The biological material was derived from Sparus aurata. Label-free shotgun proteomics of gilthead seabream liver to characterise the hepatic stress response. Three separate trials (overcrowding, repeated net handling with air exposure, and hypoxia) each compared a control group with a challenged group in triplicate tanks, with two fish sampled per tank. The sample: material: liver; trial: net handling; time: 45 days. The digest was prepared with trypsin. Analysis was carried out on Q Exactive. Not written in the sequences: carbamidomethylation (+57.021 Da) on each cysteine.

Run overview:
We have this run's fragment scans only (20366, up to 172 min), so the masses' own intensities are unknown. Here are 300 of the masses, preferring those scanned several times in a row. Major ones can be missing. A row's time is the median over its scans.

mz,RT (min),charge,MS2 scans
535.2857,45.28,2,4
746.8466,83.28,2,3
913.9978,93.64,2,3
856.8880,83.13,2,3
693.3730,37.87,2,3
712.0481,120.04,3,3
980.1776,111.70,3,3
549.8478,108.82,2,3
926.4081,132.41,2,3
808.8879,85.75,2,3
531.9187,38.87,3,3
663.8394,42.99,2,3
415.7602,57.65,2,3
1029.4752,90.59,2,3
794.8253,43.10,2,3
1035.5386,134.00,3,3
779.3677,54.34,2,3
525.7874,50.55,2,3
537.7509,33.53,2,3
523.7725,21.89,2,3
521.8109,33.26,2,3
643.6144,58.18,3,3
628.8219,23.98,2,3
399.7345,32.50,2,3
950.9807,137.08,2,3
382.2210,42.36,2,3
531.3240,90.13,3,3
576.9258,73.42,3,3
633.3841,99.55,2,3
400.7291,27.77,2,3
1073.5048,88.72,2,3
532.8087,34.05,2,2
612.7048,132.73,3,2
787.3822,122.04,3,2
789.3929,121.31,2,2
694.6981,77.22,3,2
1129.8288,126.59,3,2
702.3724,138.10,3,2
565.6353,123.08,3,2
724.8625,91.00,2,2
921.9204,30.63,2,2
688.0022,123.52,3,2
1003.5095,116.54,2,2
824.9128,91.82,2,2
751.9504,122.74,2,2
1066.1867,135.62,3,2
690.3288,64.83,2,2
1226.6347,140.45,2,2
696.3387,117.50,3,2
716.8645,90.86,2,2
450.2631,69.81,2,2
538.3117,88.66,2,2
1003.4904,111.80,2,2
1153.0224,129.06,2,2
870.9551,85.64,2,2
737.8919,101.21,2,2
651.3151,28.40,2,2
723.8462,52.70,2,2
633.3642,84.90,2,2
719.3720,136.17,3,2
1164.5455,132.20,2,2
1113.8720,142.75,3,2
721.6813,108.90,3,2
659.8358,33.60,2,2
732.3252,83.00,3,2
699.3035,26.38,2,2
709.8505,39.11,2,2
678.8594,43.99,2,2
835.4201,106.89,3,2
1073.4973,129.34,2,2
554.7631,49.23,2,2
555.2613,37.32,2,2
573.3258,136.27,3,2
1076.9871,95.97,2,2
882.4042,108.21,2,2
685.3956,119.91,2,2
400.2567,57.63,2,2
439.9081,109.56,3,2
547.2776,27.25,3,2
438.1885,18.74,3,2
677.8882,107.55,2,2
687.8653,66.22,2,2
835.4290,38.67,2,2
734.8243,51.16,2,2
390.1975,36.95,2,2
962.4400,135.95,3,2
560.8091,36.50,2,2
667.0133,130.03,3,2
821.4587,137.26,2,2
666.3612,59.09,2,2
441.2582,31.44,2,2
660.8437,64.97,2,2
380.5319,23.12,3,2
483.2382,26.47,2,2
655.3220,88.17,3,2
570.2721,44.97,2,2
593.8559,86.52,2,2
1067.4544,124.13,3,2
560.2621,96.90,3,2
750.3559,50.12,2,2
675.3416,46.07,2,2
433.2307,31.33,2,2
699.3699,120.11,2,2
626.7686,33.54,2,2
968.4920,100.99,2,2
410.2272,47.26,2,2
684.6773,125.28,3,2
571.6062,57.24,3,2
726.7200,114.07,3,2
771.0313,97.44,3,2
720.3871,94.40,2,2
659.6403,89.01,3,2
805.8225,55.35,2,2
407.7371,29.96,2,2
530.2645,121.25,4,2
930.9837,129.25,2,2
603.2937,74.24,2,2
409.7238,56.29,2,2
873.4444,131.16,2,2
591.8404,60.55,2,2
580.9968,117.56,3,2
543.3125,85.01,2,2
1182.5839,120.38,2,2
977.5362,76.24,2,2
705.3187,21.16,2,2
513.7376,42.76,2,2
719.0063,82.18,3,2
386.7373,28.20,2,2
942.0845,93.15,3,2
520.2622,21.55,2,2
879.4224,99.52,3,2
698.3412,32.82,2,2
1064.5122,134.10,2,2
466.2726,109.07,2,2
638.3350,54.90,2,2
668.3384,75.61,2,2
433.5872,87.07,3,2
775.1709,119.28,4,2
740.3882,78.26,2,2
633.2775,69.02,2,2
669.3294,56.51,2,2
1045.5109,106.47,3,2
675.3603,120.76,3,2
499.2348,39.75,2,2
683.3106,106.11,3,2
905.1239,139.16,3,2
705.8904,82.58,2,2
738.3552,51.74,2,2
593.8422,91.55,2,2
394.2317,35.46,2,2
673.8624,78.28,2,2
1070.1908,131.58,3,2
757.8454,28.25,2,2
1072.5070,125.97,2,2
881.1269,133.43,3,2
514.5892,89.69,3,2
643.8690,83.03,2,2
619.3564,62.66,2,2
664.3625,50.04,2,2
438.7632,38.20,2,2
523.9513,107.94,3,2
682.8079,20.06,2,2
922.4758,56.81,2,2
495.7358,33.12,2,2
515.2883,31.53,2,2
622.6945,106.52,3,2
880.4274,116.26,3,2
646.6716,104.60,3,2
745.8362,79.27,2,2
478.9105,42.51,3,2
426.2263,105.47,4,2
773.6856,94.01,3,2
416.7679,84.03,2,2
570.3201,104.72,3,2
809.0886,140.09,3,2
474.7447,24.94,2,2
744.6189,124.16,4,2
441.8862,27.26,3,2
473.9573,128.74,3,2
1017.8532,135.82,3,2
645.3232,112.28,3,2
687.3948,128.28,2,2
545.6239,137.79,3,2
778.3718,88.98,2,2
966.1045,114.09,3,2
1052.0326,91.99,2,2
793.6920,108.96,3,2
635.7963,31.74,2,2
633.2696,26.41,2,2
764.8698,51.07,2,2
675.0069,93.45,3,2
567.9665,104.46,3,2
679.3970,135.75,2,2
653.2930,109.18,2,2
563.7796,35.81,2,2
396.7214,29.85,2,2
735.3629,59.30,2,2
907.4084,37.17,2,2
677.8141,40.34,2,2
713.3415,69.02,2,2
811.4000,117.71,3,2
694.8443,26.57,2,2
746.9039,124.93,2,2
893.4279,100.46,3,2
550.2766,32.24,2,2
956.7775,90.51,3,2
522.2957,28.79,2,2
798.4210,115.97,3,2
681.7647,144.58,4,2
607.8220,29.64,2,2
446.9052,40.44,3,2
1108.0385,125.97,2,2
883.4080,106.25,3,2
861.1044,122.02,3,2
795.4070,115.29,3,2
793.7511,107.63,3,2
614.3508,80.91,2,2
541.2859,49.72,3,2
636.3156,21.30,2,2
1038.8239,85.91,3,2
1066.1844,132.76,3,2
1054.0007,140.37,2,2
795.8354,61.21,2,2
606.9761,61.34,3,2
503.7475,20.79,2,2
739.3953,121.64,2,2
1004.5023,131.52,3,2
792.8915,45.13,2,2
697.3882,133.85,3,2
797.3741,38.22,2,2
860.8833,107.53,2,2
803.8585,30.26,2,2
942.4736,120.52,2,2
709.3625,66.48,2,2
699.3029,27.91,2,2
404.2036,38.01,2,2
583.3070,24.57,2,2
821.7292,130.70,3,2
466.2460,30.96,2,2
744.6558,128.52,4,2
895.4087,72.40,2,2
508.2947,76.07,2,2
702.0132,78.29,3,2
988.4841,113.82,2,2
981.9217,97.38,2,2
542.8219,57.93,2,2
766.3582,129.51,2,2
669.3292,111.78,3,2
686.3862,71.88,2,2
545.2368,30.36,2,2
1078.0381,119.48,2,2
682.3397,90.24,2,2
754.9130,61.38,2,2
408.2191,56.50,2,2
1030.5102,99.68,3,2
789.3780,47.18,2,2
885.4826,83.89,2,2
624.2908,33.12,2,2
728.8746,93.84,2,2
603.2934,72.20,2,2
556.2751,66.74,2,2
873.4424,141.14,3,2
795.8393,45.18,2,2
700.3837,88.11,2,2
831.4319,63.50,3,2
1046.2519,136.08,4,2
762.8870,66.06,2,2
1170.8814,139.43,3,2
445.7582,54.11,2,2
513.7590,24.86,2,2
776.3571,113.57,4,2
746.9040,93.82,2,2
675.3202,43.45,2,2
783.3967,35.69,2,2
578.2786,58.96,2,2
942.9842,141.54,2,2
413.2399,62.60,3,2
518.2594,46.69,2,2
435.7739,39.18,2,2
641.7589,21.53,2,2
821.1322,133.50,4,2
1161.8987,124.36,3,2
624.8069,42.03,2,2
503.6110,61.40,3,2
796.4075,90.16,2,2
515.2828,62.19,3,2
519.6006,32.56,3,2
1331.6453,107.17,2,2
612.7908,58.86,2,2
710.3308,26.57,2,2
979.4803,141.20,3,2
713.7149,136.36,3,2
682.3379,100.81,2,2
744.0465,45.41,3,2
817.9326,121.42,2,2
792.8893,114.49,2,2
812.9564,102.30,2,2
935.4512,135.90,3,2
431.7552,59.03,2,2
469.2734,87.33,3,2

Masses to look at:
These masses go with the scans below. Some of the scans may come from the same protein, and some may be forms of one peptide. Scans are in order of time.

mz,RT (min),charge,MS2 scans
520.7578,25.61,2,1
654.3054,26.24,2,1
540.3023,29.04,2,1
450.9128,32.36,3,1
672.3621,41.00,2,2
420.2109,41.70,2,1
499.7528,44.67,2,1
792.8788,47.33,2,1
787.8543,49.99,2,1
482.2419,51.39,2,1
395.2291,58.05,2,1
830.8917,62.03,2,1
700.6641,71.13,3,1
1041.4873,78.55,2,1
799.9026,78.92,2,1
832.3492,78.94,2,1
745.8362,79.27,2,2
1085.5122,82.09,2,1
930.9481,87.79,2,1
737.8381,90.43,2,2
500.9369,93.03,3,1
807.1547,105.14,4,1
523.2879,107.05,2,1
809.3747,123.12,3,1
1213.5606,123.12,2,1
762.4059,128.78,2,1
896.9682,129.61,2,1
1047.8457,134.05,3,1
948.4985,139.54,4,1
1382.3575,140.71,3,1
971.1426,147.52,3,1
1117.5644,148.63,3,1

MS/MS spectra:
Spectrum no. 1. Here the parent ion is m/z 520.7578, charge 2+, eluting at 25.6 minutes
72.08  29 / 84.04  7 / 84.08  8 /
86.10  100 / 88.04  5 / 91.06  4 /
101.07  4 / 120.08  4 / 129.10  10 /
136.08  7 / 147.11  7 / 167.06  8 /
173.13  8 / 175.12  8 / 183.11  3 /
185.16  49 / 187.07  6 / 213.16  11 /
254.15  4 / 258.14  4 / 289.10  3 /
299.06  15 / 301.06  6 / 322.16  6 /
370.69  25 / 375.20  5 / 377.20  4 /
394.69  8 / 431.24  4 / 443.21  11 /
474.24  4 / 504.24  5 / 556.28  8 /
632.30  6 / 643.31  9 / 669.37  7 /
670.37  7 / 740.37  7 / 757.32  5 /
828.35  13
Match: VIAGCYTEK
P(correct): 99%
Could also be: none
Protein: Dehydrogenase/reductase (SDR family) member 9 (DHRS9, A0A671TML1)
Explained peaks: L/I immonium at 86.10, a2 at 185.16, V immonium at 72.08, y7 at 828.35, b2 at 213.16, y1-H2O at 129.10, K-NH3 immonium at 84.08, Y immonium at 136.08, E-H2O immonium at 84.04, y1 at 147.11, y6 at 757.32, y3 at 377.20, y2-H2O at 258.14, internal AGC at 289.10

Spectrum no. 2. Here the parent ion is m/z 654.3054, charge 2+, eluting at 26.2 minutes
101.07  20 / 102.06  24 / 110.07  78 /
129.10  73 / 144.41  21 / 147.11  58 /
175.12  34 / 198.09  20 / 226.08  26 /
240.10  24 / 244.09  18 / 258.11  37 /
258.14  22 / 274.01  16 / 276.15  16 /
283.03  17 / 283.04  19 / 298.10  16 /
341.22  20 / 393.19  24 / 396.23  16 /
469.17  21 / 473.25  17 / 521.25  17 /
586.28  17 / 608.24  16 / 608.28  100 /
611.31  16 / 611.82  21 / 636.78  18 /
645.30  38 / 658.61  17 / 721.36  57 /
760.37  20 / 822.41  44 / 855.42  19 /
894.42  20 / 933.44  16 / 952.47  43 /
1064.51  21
Match: QDNQTLSQSMR
P(correct): 99%
Could also be: none
Protein: Vesicle transport protein USE1 (USE1, A0A671YSC5)
Explained peaks: y5 at 608.28, y6 at 721.36, y7 at 822.41, precursor-H2O++ at 645.30, y1 at 175.12, b2-H2O at 226.08, y3 at 393.19, b4-NH3 at 469.17, y9 at 1064.51, a1 at 101.07, b2 at 244.09, y4 at 521.25, y8-NH3 at 933.44

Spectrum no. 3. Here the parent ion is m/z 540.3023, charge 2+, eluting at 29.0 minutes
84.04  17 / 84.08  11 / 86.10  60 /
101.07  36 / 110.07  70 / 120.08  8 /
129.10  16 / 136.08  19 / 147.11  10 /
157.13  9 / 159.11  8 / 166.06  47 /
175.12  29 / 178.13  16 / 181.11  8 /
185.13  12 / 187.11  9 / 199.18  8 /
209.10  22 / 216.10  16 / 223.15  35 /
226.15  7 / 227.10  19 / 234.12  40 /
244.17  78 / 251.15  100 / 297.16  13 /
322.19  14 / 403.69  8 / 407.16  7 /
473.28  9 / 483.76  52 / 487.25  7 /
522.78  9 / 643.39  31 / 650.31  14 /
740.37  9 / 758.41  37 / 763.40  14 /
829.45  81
Match: LHADAVNLAR
P(correct): 99%
Could also be: none
Protein: Pyruvate carboxylase (PC, A0A671YZ76)
Explained peaks: b2 at 251.15, y8 at 829.45, H immonium at 110.07, L/I immonium at 86.10, y9++ at 483.76, y7 at 758.41, a2 at 223.15, y6 at 643.39, y1 at 175.12, internal HA at 209.10, b3 at 322.19, internal LA at 185.13, internal LA-CO at 157.13, y4 at 473.28, internal HA-CO at 181.11

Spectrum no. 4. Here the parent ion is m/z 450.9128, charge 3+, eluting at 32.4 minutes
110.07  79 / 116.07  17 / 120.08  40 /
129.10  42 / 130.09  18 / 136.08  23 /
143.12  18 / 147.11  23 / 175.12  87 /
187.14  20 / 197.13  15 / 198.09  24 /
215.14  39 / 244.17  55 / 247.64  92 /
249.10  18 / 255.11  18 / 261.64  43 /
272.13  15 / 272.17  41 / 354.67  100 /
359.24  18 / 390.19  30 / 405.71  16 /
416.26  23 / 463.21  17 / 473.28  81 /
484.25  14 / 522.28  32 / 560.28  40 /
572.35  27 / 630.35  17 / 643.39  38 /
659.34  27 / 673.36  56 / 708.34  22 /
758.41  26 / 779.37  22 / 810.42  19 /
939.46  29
Compared with scan 3, this peptide measures about 271.13 Da heavier. Recurring here: scan 3's y1, y4, y6 and y7. Shifted by that mass: that scan's b2 to 522.28 (b4 here).
Match: DRLHADAVNLAR
P(correct): 99%
Could also be: none
Protein: Pyruvate carboxylase (PC, A0A671YZ76)
Explained peaks: b6++ at 354.67, y1 at 175.12, y4 at 473.28, H immonium at 110.07, b4++ at 261.64, y6 at 643.39, b4 at 522.28, b7++ at 390.19, y5 at 572.35, y7 at 758.41, b6 at 708.34, b7 at 779.37, y3 at 359.24, b2-NH3 at 255.11, b2 at 272.13
Another precursor seems to contribute: VGSAVEHLNVGDR, 3+, precursor 451.57. Ions: y5 at 560.28, y6 at 673.36, y7 at 810.42, y8 at 939.46

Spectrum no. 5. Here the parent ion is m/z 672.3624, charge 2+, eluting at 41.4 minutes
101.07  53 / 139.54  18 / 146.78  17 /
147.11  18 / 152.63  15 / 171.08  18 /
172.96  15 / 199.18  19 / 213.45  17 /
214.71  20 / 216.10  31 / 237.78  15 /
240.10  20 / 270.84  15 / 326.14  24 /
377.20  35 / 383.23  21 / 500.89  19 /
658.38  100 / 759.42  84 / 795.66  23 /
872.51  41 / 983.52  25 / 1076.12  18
Match: NTQQLTPAITEK
P(correct): 99%
Could also be: none
Protein: Alpha-2-macroglobulin bait region domain-containing protein (LOC115568978, A0A671UBV1)
Explained peaks: y6 at 658.38, y7 at 759.42, Q immonium at 101.07, y8 at 872.51, y3 at 377.20, b2 at 216.10, b3-H2O at 326.14, internal LTPA at 383.23, y1 at 147.11

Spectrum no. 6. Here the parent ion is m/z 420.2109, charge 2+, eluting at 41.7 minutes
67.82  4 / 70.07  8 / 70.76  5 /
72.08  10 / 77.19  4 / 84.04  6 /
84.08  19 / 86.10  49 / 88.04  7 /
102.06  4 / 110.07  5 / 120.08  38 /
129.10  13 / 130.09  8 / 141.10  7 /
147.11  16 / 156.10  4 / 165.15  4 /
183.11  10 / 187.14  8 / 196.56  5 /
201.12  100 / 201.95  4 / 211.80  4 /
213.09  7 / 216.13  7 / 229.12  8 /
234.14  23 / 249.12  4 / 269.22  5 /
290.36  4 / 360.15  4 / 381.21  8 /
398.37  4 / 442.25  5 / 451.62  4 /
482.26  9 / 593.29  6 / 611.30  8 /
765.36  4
Match: DLETFSK
P(correct): 90%
Could also be: none
Protein: Protein disulfide-isomerase (LOC115582785, A0A671XF93)
Explained peaks: a2 at 201.12, L/I immonium at 86.10, F immonium at 120.08, y2 at 234.14, K-NH3 immonium at 84.08, y1 at 147.11, y1-H2O at 129.10, y4 at 482.26, b2 at 229.12, y3 at 381.21, y1-NH3 at 130.09, y5 at 611.30, a1 at 88.04, y2-H2O at 216.13, y5-H2O at 593.29, E-H2O immonium at 84.04, E immonium at 102.06, internal TF at 249.12

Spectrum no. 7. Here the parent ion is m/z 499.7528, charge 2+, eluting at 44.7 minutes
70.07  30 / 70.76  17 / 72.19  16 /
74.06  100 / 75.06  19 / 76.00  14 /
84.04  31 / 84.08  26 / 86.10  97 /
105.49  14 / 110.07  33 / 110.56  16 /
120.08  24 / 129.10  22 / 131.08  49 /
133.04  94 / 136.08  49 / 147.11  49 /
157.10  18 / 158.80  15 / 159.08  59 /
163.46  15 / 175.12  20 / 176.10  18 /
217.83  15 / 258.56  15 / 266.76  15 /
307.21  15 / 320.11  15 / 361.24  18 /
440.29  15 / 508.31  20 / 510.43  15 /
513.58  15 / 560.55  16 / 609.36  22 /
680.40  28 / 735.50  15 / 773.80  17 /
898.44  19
Match: TGCATFTLK
P(correct): 99%
Could also be: none
Protein: Alpha-2-macroglobulin bait region domain-containing protein (LOC115568978, A0A671UBV1)
Explained peaks: a1 at 74.06, L/I immonium at 86.10, C(cam) immonium at 133.04, b2 at 159.08, y1 at 147.11, a2 at 131.08, y6 at 680.40, K-NH3 immonium at 84.08, F immonium at 120.08, y5 at 609.36, y1-H2O at 129.10, y4 at 508.31, y3 at 361.24

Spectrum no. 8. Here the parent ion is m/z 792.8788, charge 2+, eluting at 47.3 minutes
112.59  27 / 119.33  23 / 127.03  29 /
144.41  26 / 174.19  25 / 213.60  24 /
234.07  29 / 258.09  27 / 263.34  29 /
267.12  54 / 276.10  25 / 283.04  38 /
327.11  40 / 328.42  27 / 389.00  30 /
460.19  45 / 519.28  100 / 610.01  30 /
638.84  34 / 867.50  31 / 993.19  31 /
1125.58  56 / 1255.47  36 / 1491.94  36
Match: KVEVQPCVNAPSCP
P(correct): 60%
Could also be: other [40%]
Protein: Properdin-like (LOC115576203, A0A671W494), if the peptide is right
Explained peaks: b10 at 1125.58, y4 at 460.19, y2-H2O at 258.09, y2 at 276.10

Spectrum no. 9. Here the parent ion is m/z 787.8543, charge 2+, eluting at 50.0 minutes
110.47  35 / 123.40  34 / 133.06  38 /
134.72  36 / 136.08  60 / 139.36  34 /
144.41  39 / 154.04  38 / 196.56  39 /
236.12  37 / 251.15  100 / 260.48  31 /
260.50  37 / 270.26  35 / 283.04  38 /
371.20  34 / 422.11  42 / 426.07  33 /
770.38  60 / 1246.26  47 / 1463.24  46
Match: LHNEYLQMNQNGN
P(correct): 90%
Could also be: none
Protein: Cysteine--tRNA ligase, cytoplasmic (CARS1, A0A671X7Q2)
Explained peaks: b2 at 251.15, Y immonium at 136.08, b6 at 770.38, y1 at 133.06

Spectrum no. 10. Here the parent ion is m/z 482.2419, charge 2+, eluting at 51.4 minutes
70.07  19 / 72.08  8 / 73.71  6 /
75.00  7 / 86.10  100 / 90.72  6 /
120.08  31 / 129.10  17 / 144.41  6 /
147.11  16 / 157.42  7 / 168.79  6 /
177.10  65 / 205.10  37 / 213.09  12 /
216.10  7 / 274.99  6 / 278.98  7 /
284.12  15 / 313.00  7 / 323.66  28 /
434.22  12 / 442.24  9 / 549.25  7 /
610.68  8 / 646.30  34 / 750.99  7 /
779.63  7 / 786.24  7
Match: GFLPDASEK
P(correct): 99%
Could also be: none
Protein: Betaine--homocysteine S-methyltransferase 1-like (LOC115582233, A0A671UA50)
Explained peaks: L/I immonium at 86.10, a2 at 177.10, b2 at 205.10, y6 at 646.30, F immonium at 120.08, y6++ at 323.66, P immonium at 70.07, y1-H2O at 129.10, y1 at 147.11, internal PDA at 284.12, y4 at 434.22, internal PD at 213.09, y5 at 549.25

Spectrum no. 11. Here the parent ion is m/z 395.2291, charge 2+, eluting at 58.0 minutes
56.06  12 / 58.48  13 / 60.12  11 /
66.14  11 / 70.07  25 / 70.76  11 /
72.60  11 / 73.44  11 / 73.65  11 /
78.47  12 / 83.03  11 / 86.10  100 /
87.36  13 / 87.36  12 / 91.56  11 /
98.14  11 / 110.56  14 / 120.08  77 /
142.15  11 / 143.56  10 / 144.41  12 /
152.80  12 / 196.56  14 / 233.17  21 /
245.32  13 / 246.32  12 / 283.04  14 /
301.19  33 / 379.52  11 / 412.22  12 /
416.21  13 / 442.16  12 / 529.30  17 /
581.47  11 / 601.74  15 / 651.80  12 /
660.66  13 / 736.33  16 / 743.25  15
Match: LFLDGPK
P(correct): 95%
Could also be: none
Protein: Pyruvate carboxylase (PC, A0A671YZ76)
Explained peaks: L/I immonium at 86.10, F immonium at 120.08, y3 at 301.19, P immonium at 70.07, a2 at 233.17, y5 at 529.30, y4 at 416.21

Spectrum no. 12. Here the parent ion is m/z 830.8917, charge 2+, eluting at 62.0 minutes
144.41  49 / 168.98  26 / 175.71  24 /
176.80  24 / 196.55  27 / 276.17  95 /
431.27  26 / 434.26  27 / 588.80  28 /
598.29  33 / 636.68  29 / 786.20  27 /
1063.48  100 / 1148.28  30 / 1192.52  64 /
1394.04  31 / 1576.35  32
Match: FAIHEALCDNVDTR
P(correct): 60%
Could also be: other [40%]
Protein: Cysteine--tRNA ligase, cytoplasmic (CARS1, A0A671X7Q2), if the peptide is right
Explained peaks: y9 at 1063.48, y2 at 276.17, y10 at 1192.52, b5 at 598.29

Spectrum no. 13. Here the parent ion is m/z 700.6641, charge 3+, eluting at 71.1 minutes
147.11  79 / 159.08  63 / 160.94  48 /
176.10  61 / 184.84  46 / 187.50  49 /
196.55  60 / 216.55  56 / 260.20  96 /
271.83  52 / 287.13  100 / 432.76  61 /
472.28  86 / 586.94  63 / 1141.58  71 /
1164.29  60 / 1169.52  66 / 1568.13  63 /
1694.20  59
Match: TGQIDMVVSDHSPCTPDLK
P(correct): 90%
Could also be: none
Protein: allantoinase (zgc:103559, A0A671VRV0)
Explained peaks: b3 at 287.13, y2 at 260.20, y4 at 472.28, y1 at 147.11, y10 at 1169.52, b2 at 159.08

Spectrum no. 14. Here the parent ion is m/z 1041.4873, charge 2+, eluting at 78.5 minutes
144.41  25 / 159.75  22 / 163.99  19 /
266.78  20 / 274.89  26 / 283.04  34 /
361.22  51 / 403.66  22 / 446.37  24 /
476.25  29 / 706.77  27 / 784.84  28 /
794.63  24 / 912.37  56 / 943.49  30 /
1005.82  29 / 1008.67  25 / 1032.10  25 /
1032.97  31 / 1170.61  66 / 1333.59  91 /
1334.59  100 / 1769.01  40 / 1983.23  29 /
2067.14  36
Match: YCGYRPDNIPQLEDVSR
P(correct): 90%
Could also be: none
Protein: Phenylalanine-4-hydroxylase (PAH, A0A671WTF0)
Explained peaks: y10 at 1170.61, b7 at 912.37, y3 at 361.22, precursor-NH3++ at 1032.97, y8 at 943.49, y4 at 476.25

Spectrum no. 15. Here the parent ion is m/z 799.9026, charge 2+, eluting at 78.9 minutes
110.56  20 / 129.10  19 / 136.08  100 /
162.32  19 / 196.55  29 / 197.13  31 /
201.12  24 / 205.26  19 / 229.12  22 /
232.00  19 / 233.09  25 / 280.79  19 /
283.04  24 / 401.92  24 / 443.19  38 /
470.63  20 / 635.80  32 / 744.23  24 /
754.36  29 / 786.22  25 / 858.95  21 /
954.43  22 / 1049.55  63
Match: EVYSAPVVTYEDVK
P(correct): 60%
Could also be: other [40%]
Protein: Alpha-1,3-mannosyl-glycoprotein 2-beta-N-acetylglucosaminyltransferase (MGAT1, A0A671VN33), if the peptide is right
Explained peaks: Y immonium at 136.08, y9 at 1049.55, y6 at 754.36, a2 at 201.12, b2 at 229.12, y1-H2O at 129.10

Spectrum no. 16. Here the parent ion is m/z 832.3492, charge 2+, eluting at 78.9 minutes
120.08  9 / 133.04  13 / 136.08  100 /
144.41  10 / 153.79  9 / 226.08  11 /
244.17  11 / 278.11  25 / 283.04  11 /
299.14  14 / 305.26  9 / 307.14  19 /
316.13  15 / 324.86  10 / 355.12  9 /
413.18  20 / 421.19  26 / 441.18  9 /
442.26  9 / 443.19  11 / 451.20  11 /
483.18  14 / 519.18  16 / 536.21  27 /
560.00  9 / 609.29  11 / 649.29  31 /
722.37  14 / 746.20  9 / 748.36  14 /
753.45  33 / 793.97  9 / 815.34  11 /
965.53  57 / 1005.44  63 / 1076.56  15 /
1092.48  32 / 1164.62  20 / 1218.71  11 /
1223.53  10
Match: GGYYMSPCVLDNCK
P(correct): 99%
Could also be: none
Protein: Aldehyde dehydrogenase 9 family, member A1a, tandem duplicate 1 (ALDH9A1, A0A671UY79)
Explained peaks: Y immonium at 136.08, y8 at 1005.44, y9 at 1092.48, y5 at 649.29, y4 at 536.21, y3 at 421.19, b3 at 278.11, a4 at 413.18, y2 at 307.14, y4-NH3 at 519.18, y6 at 748.36, C(cam) immonium at 133.04, b4 at 441.18

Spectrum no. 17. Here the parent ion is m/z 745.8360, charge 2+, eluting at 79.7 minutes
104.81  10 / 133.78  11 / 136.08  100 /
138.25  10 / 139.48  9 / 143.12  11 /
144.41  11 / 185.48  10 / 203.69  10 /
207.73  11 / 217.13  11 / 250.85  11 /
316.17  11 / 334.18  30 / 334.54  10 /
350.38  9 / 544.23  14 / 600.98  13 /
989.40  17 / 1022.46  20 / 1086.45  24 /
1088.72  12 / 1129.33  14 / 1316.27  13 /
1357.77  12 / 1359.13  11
Match: GLYAPFDCTATM(+15.99)K
P(correct): 90%
Could also be: none
Protein: Pyruvate carboxylase (PC, A0A671YZ76)
Explained peaks: Y immonium at 136.08, b3 at 334.18, y9 at 1086.45, y9-CH4SO at 1022.46, y8 at 989.40, a2 at 143.12, b3-H2O at 316.17

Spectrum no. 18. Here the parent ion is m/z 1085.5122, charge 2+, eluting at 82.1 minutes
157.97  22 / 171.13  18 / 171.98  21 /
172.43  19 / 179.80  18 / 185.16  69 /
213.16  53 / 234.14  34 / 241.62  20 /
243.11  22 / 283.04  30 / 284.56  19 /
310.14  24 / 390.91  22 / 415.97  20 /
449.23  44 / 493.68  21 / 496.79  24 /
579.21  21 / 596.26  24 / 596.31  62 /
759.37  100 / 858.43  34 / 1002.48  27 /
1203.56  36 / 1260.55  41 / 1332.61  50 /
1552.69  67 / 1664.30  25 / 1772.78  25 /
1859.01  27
Match: IVANGYGYESNGSVYFNTSK
P(correct): 99%
Could also be: none
Protein: Cysteine--tRNA ligase, cytoplasmic (CARS1, A0A671X7Q2)
Explained peaks: y6 at 759.37, a2 at 185.16, y14 at 1552.69, y5 at 596.31, b2 at 213.16, y12 at 1332.61, y4 at 449.23, y11 at 1203.56, y7 at 858.43, y2 at 234.14, y9 at 1002.48, y16 at 1772.78, internal ANG at 243.11

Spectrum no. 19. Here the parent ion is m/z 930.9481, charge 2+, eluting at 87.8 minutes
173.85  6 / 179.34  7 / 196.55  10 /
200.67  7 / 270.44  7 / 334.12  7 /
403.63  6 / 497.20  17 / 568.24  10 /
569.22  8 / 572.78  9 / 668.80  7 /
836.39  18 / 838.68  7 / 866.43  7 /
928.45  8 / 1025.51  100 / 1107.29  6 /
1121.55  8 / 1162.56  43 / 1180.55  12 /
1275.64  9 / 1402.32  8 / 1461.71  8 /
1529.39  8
Match: ENGVDAIHPGYGFLSER
P(correct): 90%
Could also be: none
Protein: Pyruvate carboxylase (PC, A0A671YZ76)
Explained peaks: y9 at 1025.51, y10 at 1162.56, b8 at 836.39, b5-H2O at 497.20, b6-H2O at 568.24, y11 at 1275.64, y10-H2O++ at 572.78, y13 at 1461.71, y8 at 928.45, b6-NH3 at 569.22, y16++ at 866.43

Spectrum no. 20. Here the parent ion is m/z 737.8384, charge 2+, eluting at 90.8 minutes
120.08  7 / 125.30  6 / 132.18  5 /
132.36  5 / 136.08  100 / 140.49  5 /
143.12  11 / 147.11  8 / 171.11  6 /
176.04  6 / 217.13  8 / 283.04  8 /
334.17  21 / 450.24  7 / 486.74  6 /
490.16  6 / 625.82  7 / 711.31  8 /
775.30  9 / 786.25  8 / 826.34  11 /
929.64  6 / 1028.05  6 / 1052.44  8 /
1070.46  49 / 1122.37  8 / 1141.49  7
Match: GLYAPFDCTATMK
P(correct): 99%
Could also be: none
Protein: Pyruvate carboxylase (PC, A0A671YZ76)
Explained peaks: Y immonium at 136.08, y9 at 1070.46, b3 at 334.17, y7 at 826.34, a2 at 143.12, y6 at 711.31, y1 at 147.11, y9-H2O at 1052.44, y10 at 1141.49, y4 at 450.24, F immonium at 120.08, b2 at 171.11

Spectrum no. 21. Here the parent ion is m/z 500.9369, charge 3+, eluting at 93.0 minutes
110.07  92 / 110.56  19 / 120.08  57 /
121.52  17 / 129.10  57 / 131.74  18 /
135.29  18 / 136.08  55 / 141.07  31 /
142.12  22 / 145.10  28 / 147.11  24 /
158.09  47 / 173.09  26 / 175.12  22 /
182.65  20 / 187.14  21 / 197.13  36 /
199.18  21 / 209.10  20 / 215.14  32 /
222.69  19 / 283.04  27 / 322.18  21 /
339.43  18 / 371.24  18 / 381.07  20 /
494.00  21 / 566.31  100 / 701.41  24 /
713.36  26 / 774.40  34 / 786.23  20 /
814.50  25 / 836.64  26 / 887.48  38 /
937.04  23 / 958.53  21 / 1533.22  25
Match: LTAEQALAHPFFR
P(correct): 99%
Could also be: none
Protein: phosphorylase kinase (PHKG2, A0A671W6W8)
Explained peaks: y4 at 566.31, H immonium at 110.07, F immonium at 120.08, y1-NH3 at 158.09, y7 at 887.48, b2-H2O at 197.13, y6 at 774.40, b2 at 215.14, internal TA-CO at 145.10, internal TA at 173.09, y1 at 175.12, y2 at 322.18, y8 at 958.53, a2 at 187.14, internal AH at 209.10

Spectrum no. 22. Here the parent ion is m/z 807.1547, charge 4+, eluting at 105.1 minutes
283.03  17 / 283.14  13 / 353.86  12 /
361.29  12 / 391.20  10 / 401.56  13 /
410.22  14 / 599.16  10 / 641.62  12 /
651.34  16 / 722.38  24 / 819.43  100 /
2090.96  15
Match: QAGAPLTVETTHHYLSLCAENIPAGATQFK
P(correct): 60%
Could also be: other [40%]
Protein: allantoinase (zgc:103559, A0A671VRV0), if the peptide is right
Explained peaks: y8 at 819.43, y7 at 722.38, y6 at 651.34, y8++ at 410.22

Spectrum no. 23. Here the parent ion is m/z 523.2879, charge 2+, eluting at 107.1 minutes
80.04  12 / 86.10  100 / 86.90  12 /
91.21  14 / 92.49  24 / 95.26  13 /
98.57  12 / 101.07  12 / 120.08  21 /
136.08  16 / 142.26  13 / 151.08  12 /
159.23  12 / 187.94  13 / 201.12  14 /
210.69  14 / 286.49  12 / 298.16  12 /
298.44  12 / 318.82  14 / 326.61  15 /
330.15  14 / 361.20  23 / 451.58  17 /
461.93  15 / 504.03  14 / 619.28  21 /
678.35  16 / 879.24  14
Match: LSLLEEWR
P(correct): 90%
Could also be: none
Protein: Myg1 exonuclease (MYG1, A0A671Y9K1)
Explained peaks: L/I immonium at 86.10, y2 at 361.20, y4 at 619.28, b2 at 201.12

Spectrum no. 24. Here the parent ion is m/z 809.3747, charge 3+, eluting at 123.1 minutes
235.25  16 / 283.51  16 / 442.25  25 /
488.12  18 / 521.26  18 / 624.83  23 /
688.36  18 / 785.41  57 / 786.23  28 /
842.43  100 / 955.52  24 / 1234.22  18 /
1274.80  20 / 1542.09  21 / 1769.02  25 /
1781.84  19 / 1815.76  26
Match: SDFAQACADAGVMFIGPSPETVR
P(correct): 60%
Could also be: other [40%]
Protein: Pyruvate carboxylase (PC, A0A671YZ76), if the peptide is right
Explained peaks: y8 at 842.43, y7 at 785.41, y9 at 955.52, y6 at 688.36

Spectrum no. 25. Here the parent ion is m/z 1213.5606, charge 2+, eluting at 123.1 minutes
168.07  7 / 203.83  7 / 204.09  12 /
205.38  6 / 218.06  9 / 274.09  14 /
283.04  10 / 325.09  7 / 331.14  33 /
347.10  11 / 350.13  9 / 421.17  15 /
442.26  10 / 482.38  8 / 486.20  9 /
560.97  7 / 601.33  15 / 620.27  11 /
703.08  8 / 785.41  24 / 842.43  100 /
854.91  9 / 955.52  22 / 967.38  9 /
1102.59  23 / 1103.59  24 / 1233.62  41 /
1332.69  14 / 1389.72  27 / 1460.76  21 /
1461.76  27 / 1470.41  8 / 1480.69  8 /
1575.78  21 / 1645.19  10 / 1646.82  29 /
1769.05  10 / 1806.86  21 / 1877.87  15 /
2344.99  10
Match: SDFAQACADAGVMFIGPSPETVR
P(correct): 99%
Could also be: none
Protein: Pyruvate carboxylase (PC, A0A671YZ76)
Explained peaks: y8 at 842.43, y11 at 1233.62, y16 at 1646.82, y13 at 1389.72, y14 isotope at 1461.76, y7 at 785.41, y10 isotope at 1103.59, y10 at 1102.59, y9 at 955.52, y14 at 1460.76, y15 at 1575.78, y17 at 1806.86, y5 at 601.33, y18 at 1877.87, b4 at 421.17, y12 at 1332.69, internal CAD at 347.10, b6 at 620.27, b3 at 350.13

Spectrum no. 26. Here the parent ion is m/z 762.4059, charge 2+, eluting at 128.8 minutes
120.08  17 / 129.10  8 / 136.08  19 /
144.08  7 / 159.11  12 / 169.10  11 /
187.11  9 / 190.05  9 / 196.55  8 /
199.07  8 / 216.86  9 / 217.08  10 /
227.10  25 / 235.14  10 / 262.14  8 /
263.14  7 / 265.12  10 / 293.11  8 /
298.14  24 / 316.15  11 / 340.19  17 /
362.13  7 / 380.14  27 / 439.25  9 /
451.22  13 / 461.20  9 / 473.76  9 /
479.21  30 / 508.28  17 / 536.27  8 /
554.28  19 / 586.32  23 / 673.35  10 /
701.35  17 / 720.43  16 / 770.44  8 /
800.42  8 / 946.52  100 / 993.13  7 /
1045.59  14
Match: VSEYVPEIVDFVK
P(correct): 99%
Could also be: none
Protein: Cysteine--tRNA ligase, cytoplasmic (CARS1, A0A671X7Q2)
Explained peaks: y8 at 946.52, b4 at 479.21, internal SEY at 380.14, internal PE at 227.10, b3-H2O at 298.14, Y immonium at 136.08, internal PEIVD at 554.28, internal PEIVDF at 701.35, F immonium at 120.08, internal PEI at 340.19, y4 at 508.28, y6 at 720.43, y9 at 1045.59, a4 at 451.22, a2 at 159.11, b3 at 316.15, b2-H2O at 169.10, internal SE at 217.08, internal YV-CO at 235.14, internal EY-CO at 265.12, b2 at 187.11, y8++ at 473.76, internal VPEI at 439.25, b4-H2O at 461.20, internal SE-H2O at 199.07, y1-H2O at 129.10, internal EY at 293.11, internal YV at 263.14, internal SEY-H2O at 362.13

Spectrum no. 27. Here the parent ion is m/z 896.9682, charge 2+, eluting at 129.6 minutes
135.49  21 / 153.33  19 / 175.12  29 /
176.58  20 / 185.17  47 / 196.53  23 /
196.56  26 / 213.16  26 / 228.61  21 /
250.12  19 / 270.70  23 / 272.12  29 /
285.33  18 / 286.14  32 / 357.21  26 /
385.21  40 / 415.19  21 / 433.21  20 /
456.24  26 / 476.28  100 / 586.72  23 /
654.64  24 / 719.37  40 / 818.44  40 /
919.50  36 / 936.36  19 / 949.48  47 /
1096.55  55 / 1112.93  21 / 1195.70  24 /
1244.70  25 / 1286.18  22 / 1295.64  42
Match: IVGDLAQFMVQN(+0.98)SLTR
P(correct): 98%
Could also be: none
Protein: Pyruvate carboxylase (PC, A0A671YZ76)
Explained peaks: y4 at 476.28, y9 at 1096.55, y8 at 949.48, a2 at 185.17, y11 at 1295.64, b4 at 385.21, y7 at 818.44, y6 at 719.37, internal GDL at 286.14, internal VGD at 272.12, y1 at 175.12, a4 at 357.21, b2 at 213.16

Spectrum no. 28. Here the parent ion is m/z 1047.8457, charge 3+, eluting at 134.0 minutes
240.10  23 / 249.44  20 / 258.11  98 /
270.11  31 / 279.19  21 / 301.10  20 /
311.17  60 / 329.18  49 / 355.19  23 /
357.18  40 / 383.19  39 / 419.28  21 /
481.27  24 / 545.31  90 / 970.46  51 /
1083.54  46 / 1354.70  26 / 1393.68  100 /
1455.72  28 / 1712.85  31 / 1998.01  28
Match: EAGVPDGLFCVVQGGAETGTLLCQHPMVAK
P(correct): 90%
Could also be: none
Protein: Aldehyde dehydrogenase 9 family, member A1a, tandem duplicate 1 (ALDH9A1, A0A671UY79)
Explained peaks: b3 at 258.11, y5 at 545.31, y8 at 970.46, a4 at 329.18, y9 at 1083.54, b4 at 357.18, internal PDGL at 383.19, internal PDG at 270.11, y16 at 1712.85, y12 at 1354.70, b3-H2O at 240.10

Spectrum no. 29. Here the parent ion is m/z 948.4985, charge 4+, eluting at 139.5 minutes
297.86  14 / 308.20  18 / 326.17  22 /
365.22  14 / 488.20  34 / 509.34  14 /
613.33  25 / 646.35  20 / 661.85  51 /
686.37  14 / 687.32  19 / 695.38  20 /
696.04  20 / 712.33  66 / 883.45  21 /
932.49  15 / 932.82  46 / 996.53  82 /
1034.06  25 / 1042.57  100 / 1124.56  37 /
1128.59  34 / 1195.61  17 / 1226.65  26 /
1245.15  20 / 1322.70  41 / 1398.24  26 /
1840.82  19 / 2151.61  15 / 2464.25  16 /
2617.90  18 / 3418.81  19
Match: AKPSSTDPVIPPITMGDPPIGFRDVLLRDGPEGFAK
P(correct): 60%
Could also be: other [40%]
Protein: Pyruvate carboxylase (PC, A0A671YZ76), if the peptide is right
Explained peaks: y19++ at 1042.57, b10 at 996.53, y26+++ isotope at 932.82, y21++ at 1128.59, internal PSSTD at 488.20, y26++ at 1398.24, y19-NH3++ at 1034.06, y9+++ at 326.17, b9 at 883.45, y19+++ at 695.38, b7 at 687.32, internal IPP at 308.20, y26+++ at 932.49, y3 at 365.22

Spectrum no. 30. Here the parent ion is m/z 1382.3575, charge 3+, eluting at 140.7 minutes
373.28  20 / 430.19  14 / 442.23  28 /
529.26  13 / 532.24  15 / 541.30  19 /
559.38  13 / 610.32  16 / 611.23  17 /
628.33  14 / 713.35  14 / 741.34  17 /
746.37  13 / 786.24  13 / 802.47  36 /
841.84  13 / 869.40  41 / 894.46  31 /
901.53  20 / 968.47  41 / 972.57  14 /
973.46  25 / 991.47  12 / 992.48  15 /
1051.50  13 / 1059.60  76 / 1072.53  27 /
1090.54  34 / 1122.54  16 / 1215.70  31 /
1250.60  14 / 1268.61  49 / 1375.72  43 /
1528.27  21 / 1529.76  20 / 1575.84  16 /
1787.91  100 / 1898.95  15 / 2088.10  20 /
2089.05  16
Match: VSVEFSPSSAVPGEETNLQVTAQPDSLCGVSAVDQSVLIK
P(correct): 90%
Could also be: none
Protein: Alpha-2-macroglobulin bait region domain-containing protein (LOC115568978, A0A671UBV1)
Explained peaks: y17 at 1787.91, y10 at 1059.60, y13 at 1375.72, y7 at 802.47, b11 at 1090.54, y17++ at 894.46, y12 at 1215.70, internal PSSAV at 442.23, b11-H2O at 1072.53, b10-H2O at 973.46, y29++ at 1528.27, y3 at 373.28, y8 at 901.53, y15 at 1575.84, y18-NH3 at 1898.95, b10 isotope at 992.48, internal VDQS at 430.19, y9 at 972.57, y5 at 559.38, b7 at 746.37, b10 at 991.47

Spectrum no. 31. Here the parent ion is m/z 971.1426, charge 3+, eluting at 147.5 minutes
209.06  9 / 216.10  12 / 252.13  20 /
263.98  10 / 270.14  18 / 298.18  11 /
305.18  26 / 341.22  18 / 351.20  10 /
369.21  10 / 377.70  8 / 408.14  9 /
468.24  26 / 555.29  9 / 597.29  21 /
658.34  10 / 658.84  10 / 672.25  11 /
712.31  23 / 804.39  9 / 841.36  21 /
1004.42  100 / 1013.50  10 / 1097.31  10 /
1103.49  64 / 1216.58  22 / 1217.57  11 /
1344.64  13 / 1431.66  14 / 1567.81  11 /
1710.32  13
Match: APTVWGALHGLETFSQLVYEDEYGTK
P(correct): 99%
Could also be: none
Protein: Beta-hexosaminidase (HEXB, A0A671W3X0)
Explained peaks: y8 at 1004.42, y9 at 1103.49, y4 at 468.24, y3 at 305.18, y6 at 712.31, y10 at 1216.58, y7 at 841.36, y5 at 597.29, b3-H2O at 252.13, b3 at 270.14, a4 at 341.22, y12 at 1431.66, internal SQ at 216.10, internal PTV at 298.18, b4-H2O at 351.20, b13-H2O++ isotope at 658.84, b13-H2O++ at 658.34, b4 at 369.21, internal YED at 408.14, b5 at 555.29

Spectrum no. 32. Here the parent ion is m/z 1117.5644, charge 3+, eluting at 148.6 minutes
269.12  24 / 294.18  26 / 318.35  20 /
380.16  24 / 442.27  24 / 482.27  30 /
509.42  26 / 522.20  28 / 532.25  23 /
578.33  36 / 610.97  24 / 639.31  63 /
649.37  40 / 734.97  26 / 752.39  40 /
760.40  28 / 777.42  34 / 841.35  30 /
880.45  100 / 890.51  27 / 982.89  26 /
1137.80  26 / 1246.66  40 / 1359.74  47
Match: CFVDTAFWGGVIPGNQLELQPMIQAGVAGFK
P(correct): 90%
Could also be: none
Protein: allantoinase (zgc:103559, A0A671VRV0)
Explained peaks: internal PGNQLE at 639.31, y13 at 1359.74, y12 at 1246.66, y7 at 649.37, y6 at 578.33, y8 at 777.42, b7 at 841.35, b4 at 522.20, y8-NH3 at 760.40, y9 at 890.51, y2 at 294.18, internal PGN at 269.12

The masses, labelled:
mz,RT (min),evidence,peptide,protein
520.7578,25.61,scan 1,VIAGCYTEK,DHRS9
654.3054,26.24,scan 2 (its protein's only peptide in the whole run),QDNQTLSQSMR,USE1 (rests on one peptide)
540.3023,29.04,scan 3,LHADAVNLAR,Pyruvate carboxylase (A0A671YZ76)
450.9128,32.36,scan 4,DRLHADAVNLAR,Pyruvate carboxylase (A0A671YZ76)
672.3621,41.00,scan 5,NTQQLTPAITEK,Alpha-2-macroglobulin bait region domain-containing protein (A0A671UBV1)
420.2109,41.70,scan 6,DLETFSK,Protein disulfide-isomerase (A0A671XF93)
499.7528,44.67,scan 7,TGCATFTLK,Alpha-2-macroglobulin bait region domain-containing protein (A0A671UBV1)
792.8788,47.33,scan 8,KVEVQPCVNAPSCP (uncertain),"Properdin-like (A0A671W494), if the peptide is right"
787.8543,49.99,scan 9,LHNEYLQMNQNGN,CARS1
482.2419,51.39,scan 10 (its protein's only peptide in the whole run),GFLPDASEK,Betaine--homocysteine S-methyltransferase 1-like (A0A671UA50) (rests on one peptide)
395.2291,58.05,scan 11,LFLDGPK,Pyruvate carboxylase (A0A671YZ76)
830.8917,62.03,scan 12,FAIHEALCDNVDTR (uncertain),"CARS1, if the peptide is right"
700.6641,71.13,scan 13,TGQIDMVVSDHSPCTPDLK,allantoinase (A0A671VRV0)
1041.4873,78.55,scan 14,YCGYRPDNIPQLEDVSR,PAH
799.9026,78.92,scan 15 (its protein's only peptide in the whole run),EVYSAPVVTYEDVK (uncertain),"MGAT1, if the peptide is right (rests on one peptide)"
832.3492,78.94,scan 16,GGYYMSPCVLDNCK,ALDH9A1
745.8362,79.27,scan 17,GLYAPFDCTATM(+15.99)K,Pyruvate carboxylase (A0A671YZ76)
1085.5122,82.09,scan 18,IVANGYGYESNGSVYFNTSK,CARS1
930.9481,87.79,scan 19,ENGVDAIHPGYGFLSER,Pyruvate carboxylase (A0A671YZ76)
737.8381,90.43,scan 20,GLYAPFDCTATMK,Pyruvate carboxylase (A0A671YZ76)
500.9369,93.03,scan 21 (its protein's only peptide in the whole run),LTAEQALAHPFFR,PHKG2 (rests on one peptide)
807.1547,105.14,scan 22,QAGAPLTVETTHHYLSLCAENIPAGATQFK (uncertain),"allantoinase (A0A671VRV0), if the peptide is right"
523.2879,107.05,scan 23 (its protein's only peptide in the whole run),LSLLEEWR,MYG1 (rests on one peptide)
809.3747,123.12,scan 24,SDFAQACADAGVMFIGPSPETVR (uncertain),"Pyruvate carboxylase (A0A671YZ76), if the peptide is right"
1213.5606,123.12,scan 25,SDFAQACADAGVMFIGPSPETVR,Pyruvate carboxylase (A0A671YZ76)
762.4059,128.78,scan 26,VSEYVPEIVDFVK,CARS1
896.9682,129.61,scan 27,IVGDLAQFMVQN(+0.98)SLTR,Pyruvate carboxylase (A0A671YZ76)
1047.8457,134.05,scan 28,EAGVPDGLFCVVQGGAETGTLLCQHPMVAK,ALDH9A1
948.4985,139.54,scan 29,AKPSSTDPVIPPITMGDPPIGFRDVLLRDGPEGFAK (uncertain),"Pyruvate carboxylase (A0A671YZ76), if the peptide is right"
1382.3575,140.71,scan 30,VSVEFSPSSAVPGEETNLQVTAQPDSLCGVSAVDQSVLIK,Alpha-2-macroglobulin bait region domain-containing protein (A0A671UBV1)
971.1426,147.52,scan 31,APTVWGALHGLETFSQLVYEDEYGTK,HEXB
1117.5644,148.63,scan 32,CFVDTAFWGGVIPGNQLELQPMIQAGVAGFK,allantoinase (A0A671VRV0)

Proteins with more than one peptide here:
- Scans 3, 4, 11, 17, 19, 20, 25 and 27: 7 peptides of Pyruvate carboxylase (PC, A0A671YZ76). These scans cover residues 115-154, 296-307, 850-862, 920-935 and 1044-1050 of its 1186 residues. Scans 24 and 29 may belong here too.
- Scans 5, 7 and 30: 3 peptides of Alpha-2-macroglobulin bait region domain-containing protein (LOC115568978, A0A671UBV1). These scans cover residues 296-304, 569-608 and 988-999 of its 1443 residues.
- Scans 9, 18 and 26: 3 peptides of Cysteine--tRNA ligase, cytoplasmic (CARS1, A0A671X7Q2). These scans cover residues 328-340, 342-361 and 820-832 of its 832 residues. Scan 12 may belong here too.
- Scans 13 and 32: 2 peptides of allantoinase (zgc:103559, A0A671VRV0). These scans cover residues 134-164 and 316-334 of its 471 residues. Scan 22 may belong here too.
- Scans 16 and 28: 2 peptides of Aldehyde dehydrogenase 9 family, member A1a, tandem duplicate 1 (ALDH9A1, A0A671UY79). These scans cover residues 332-361 and 503-516 of its 628 residues.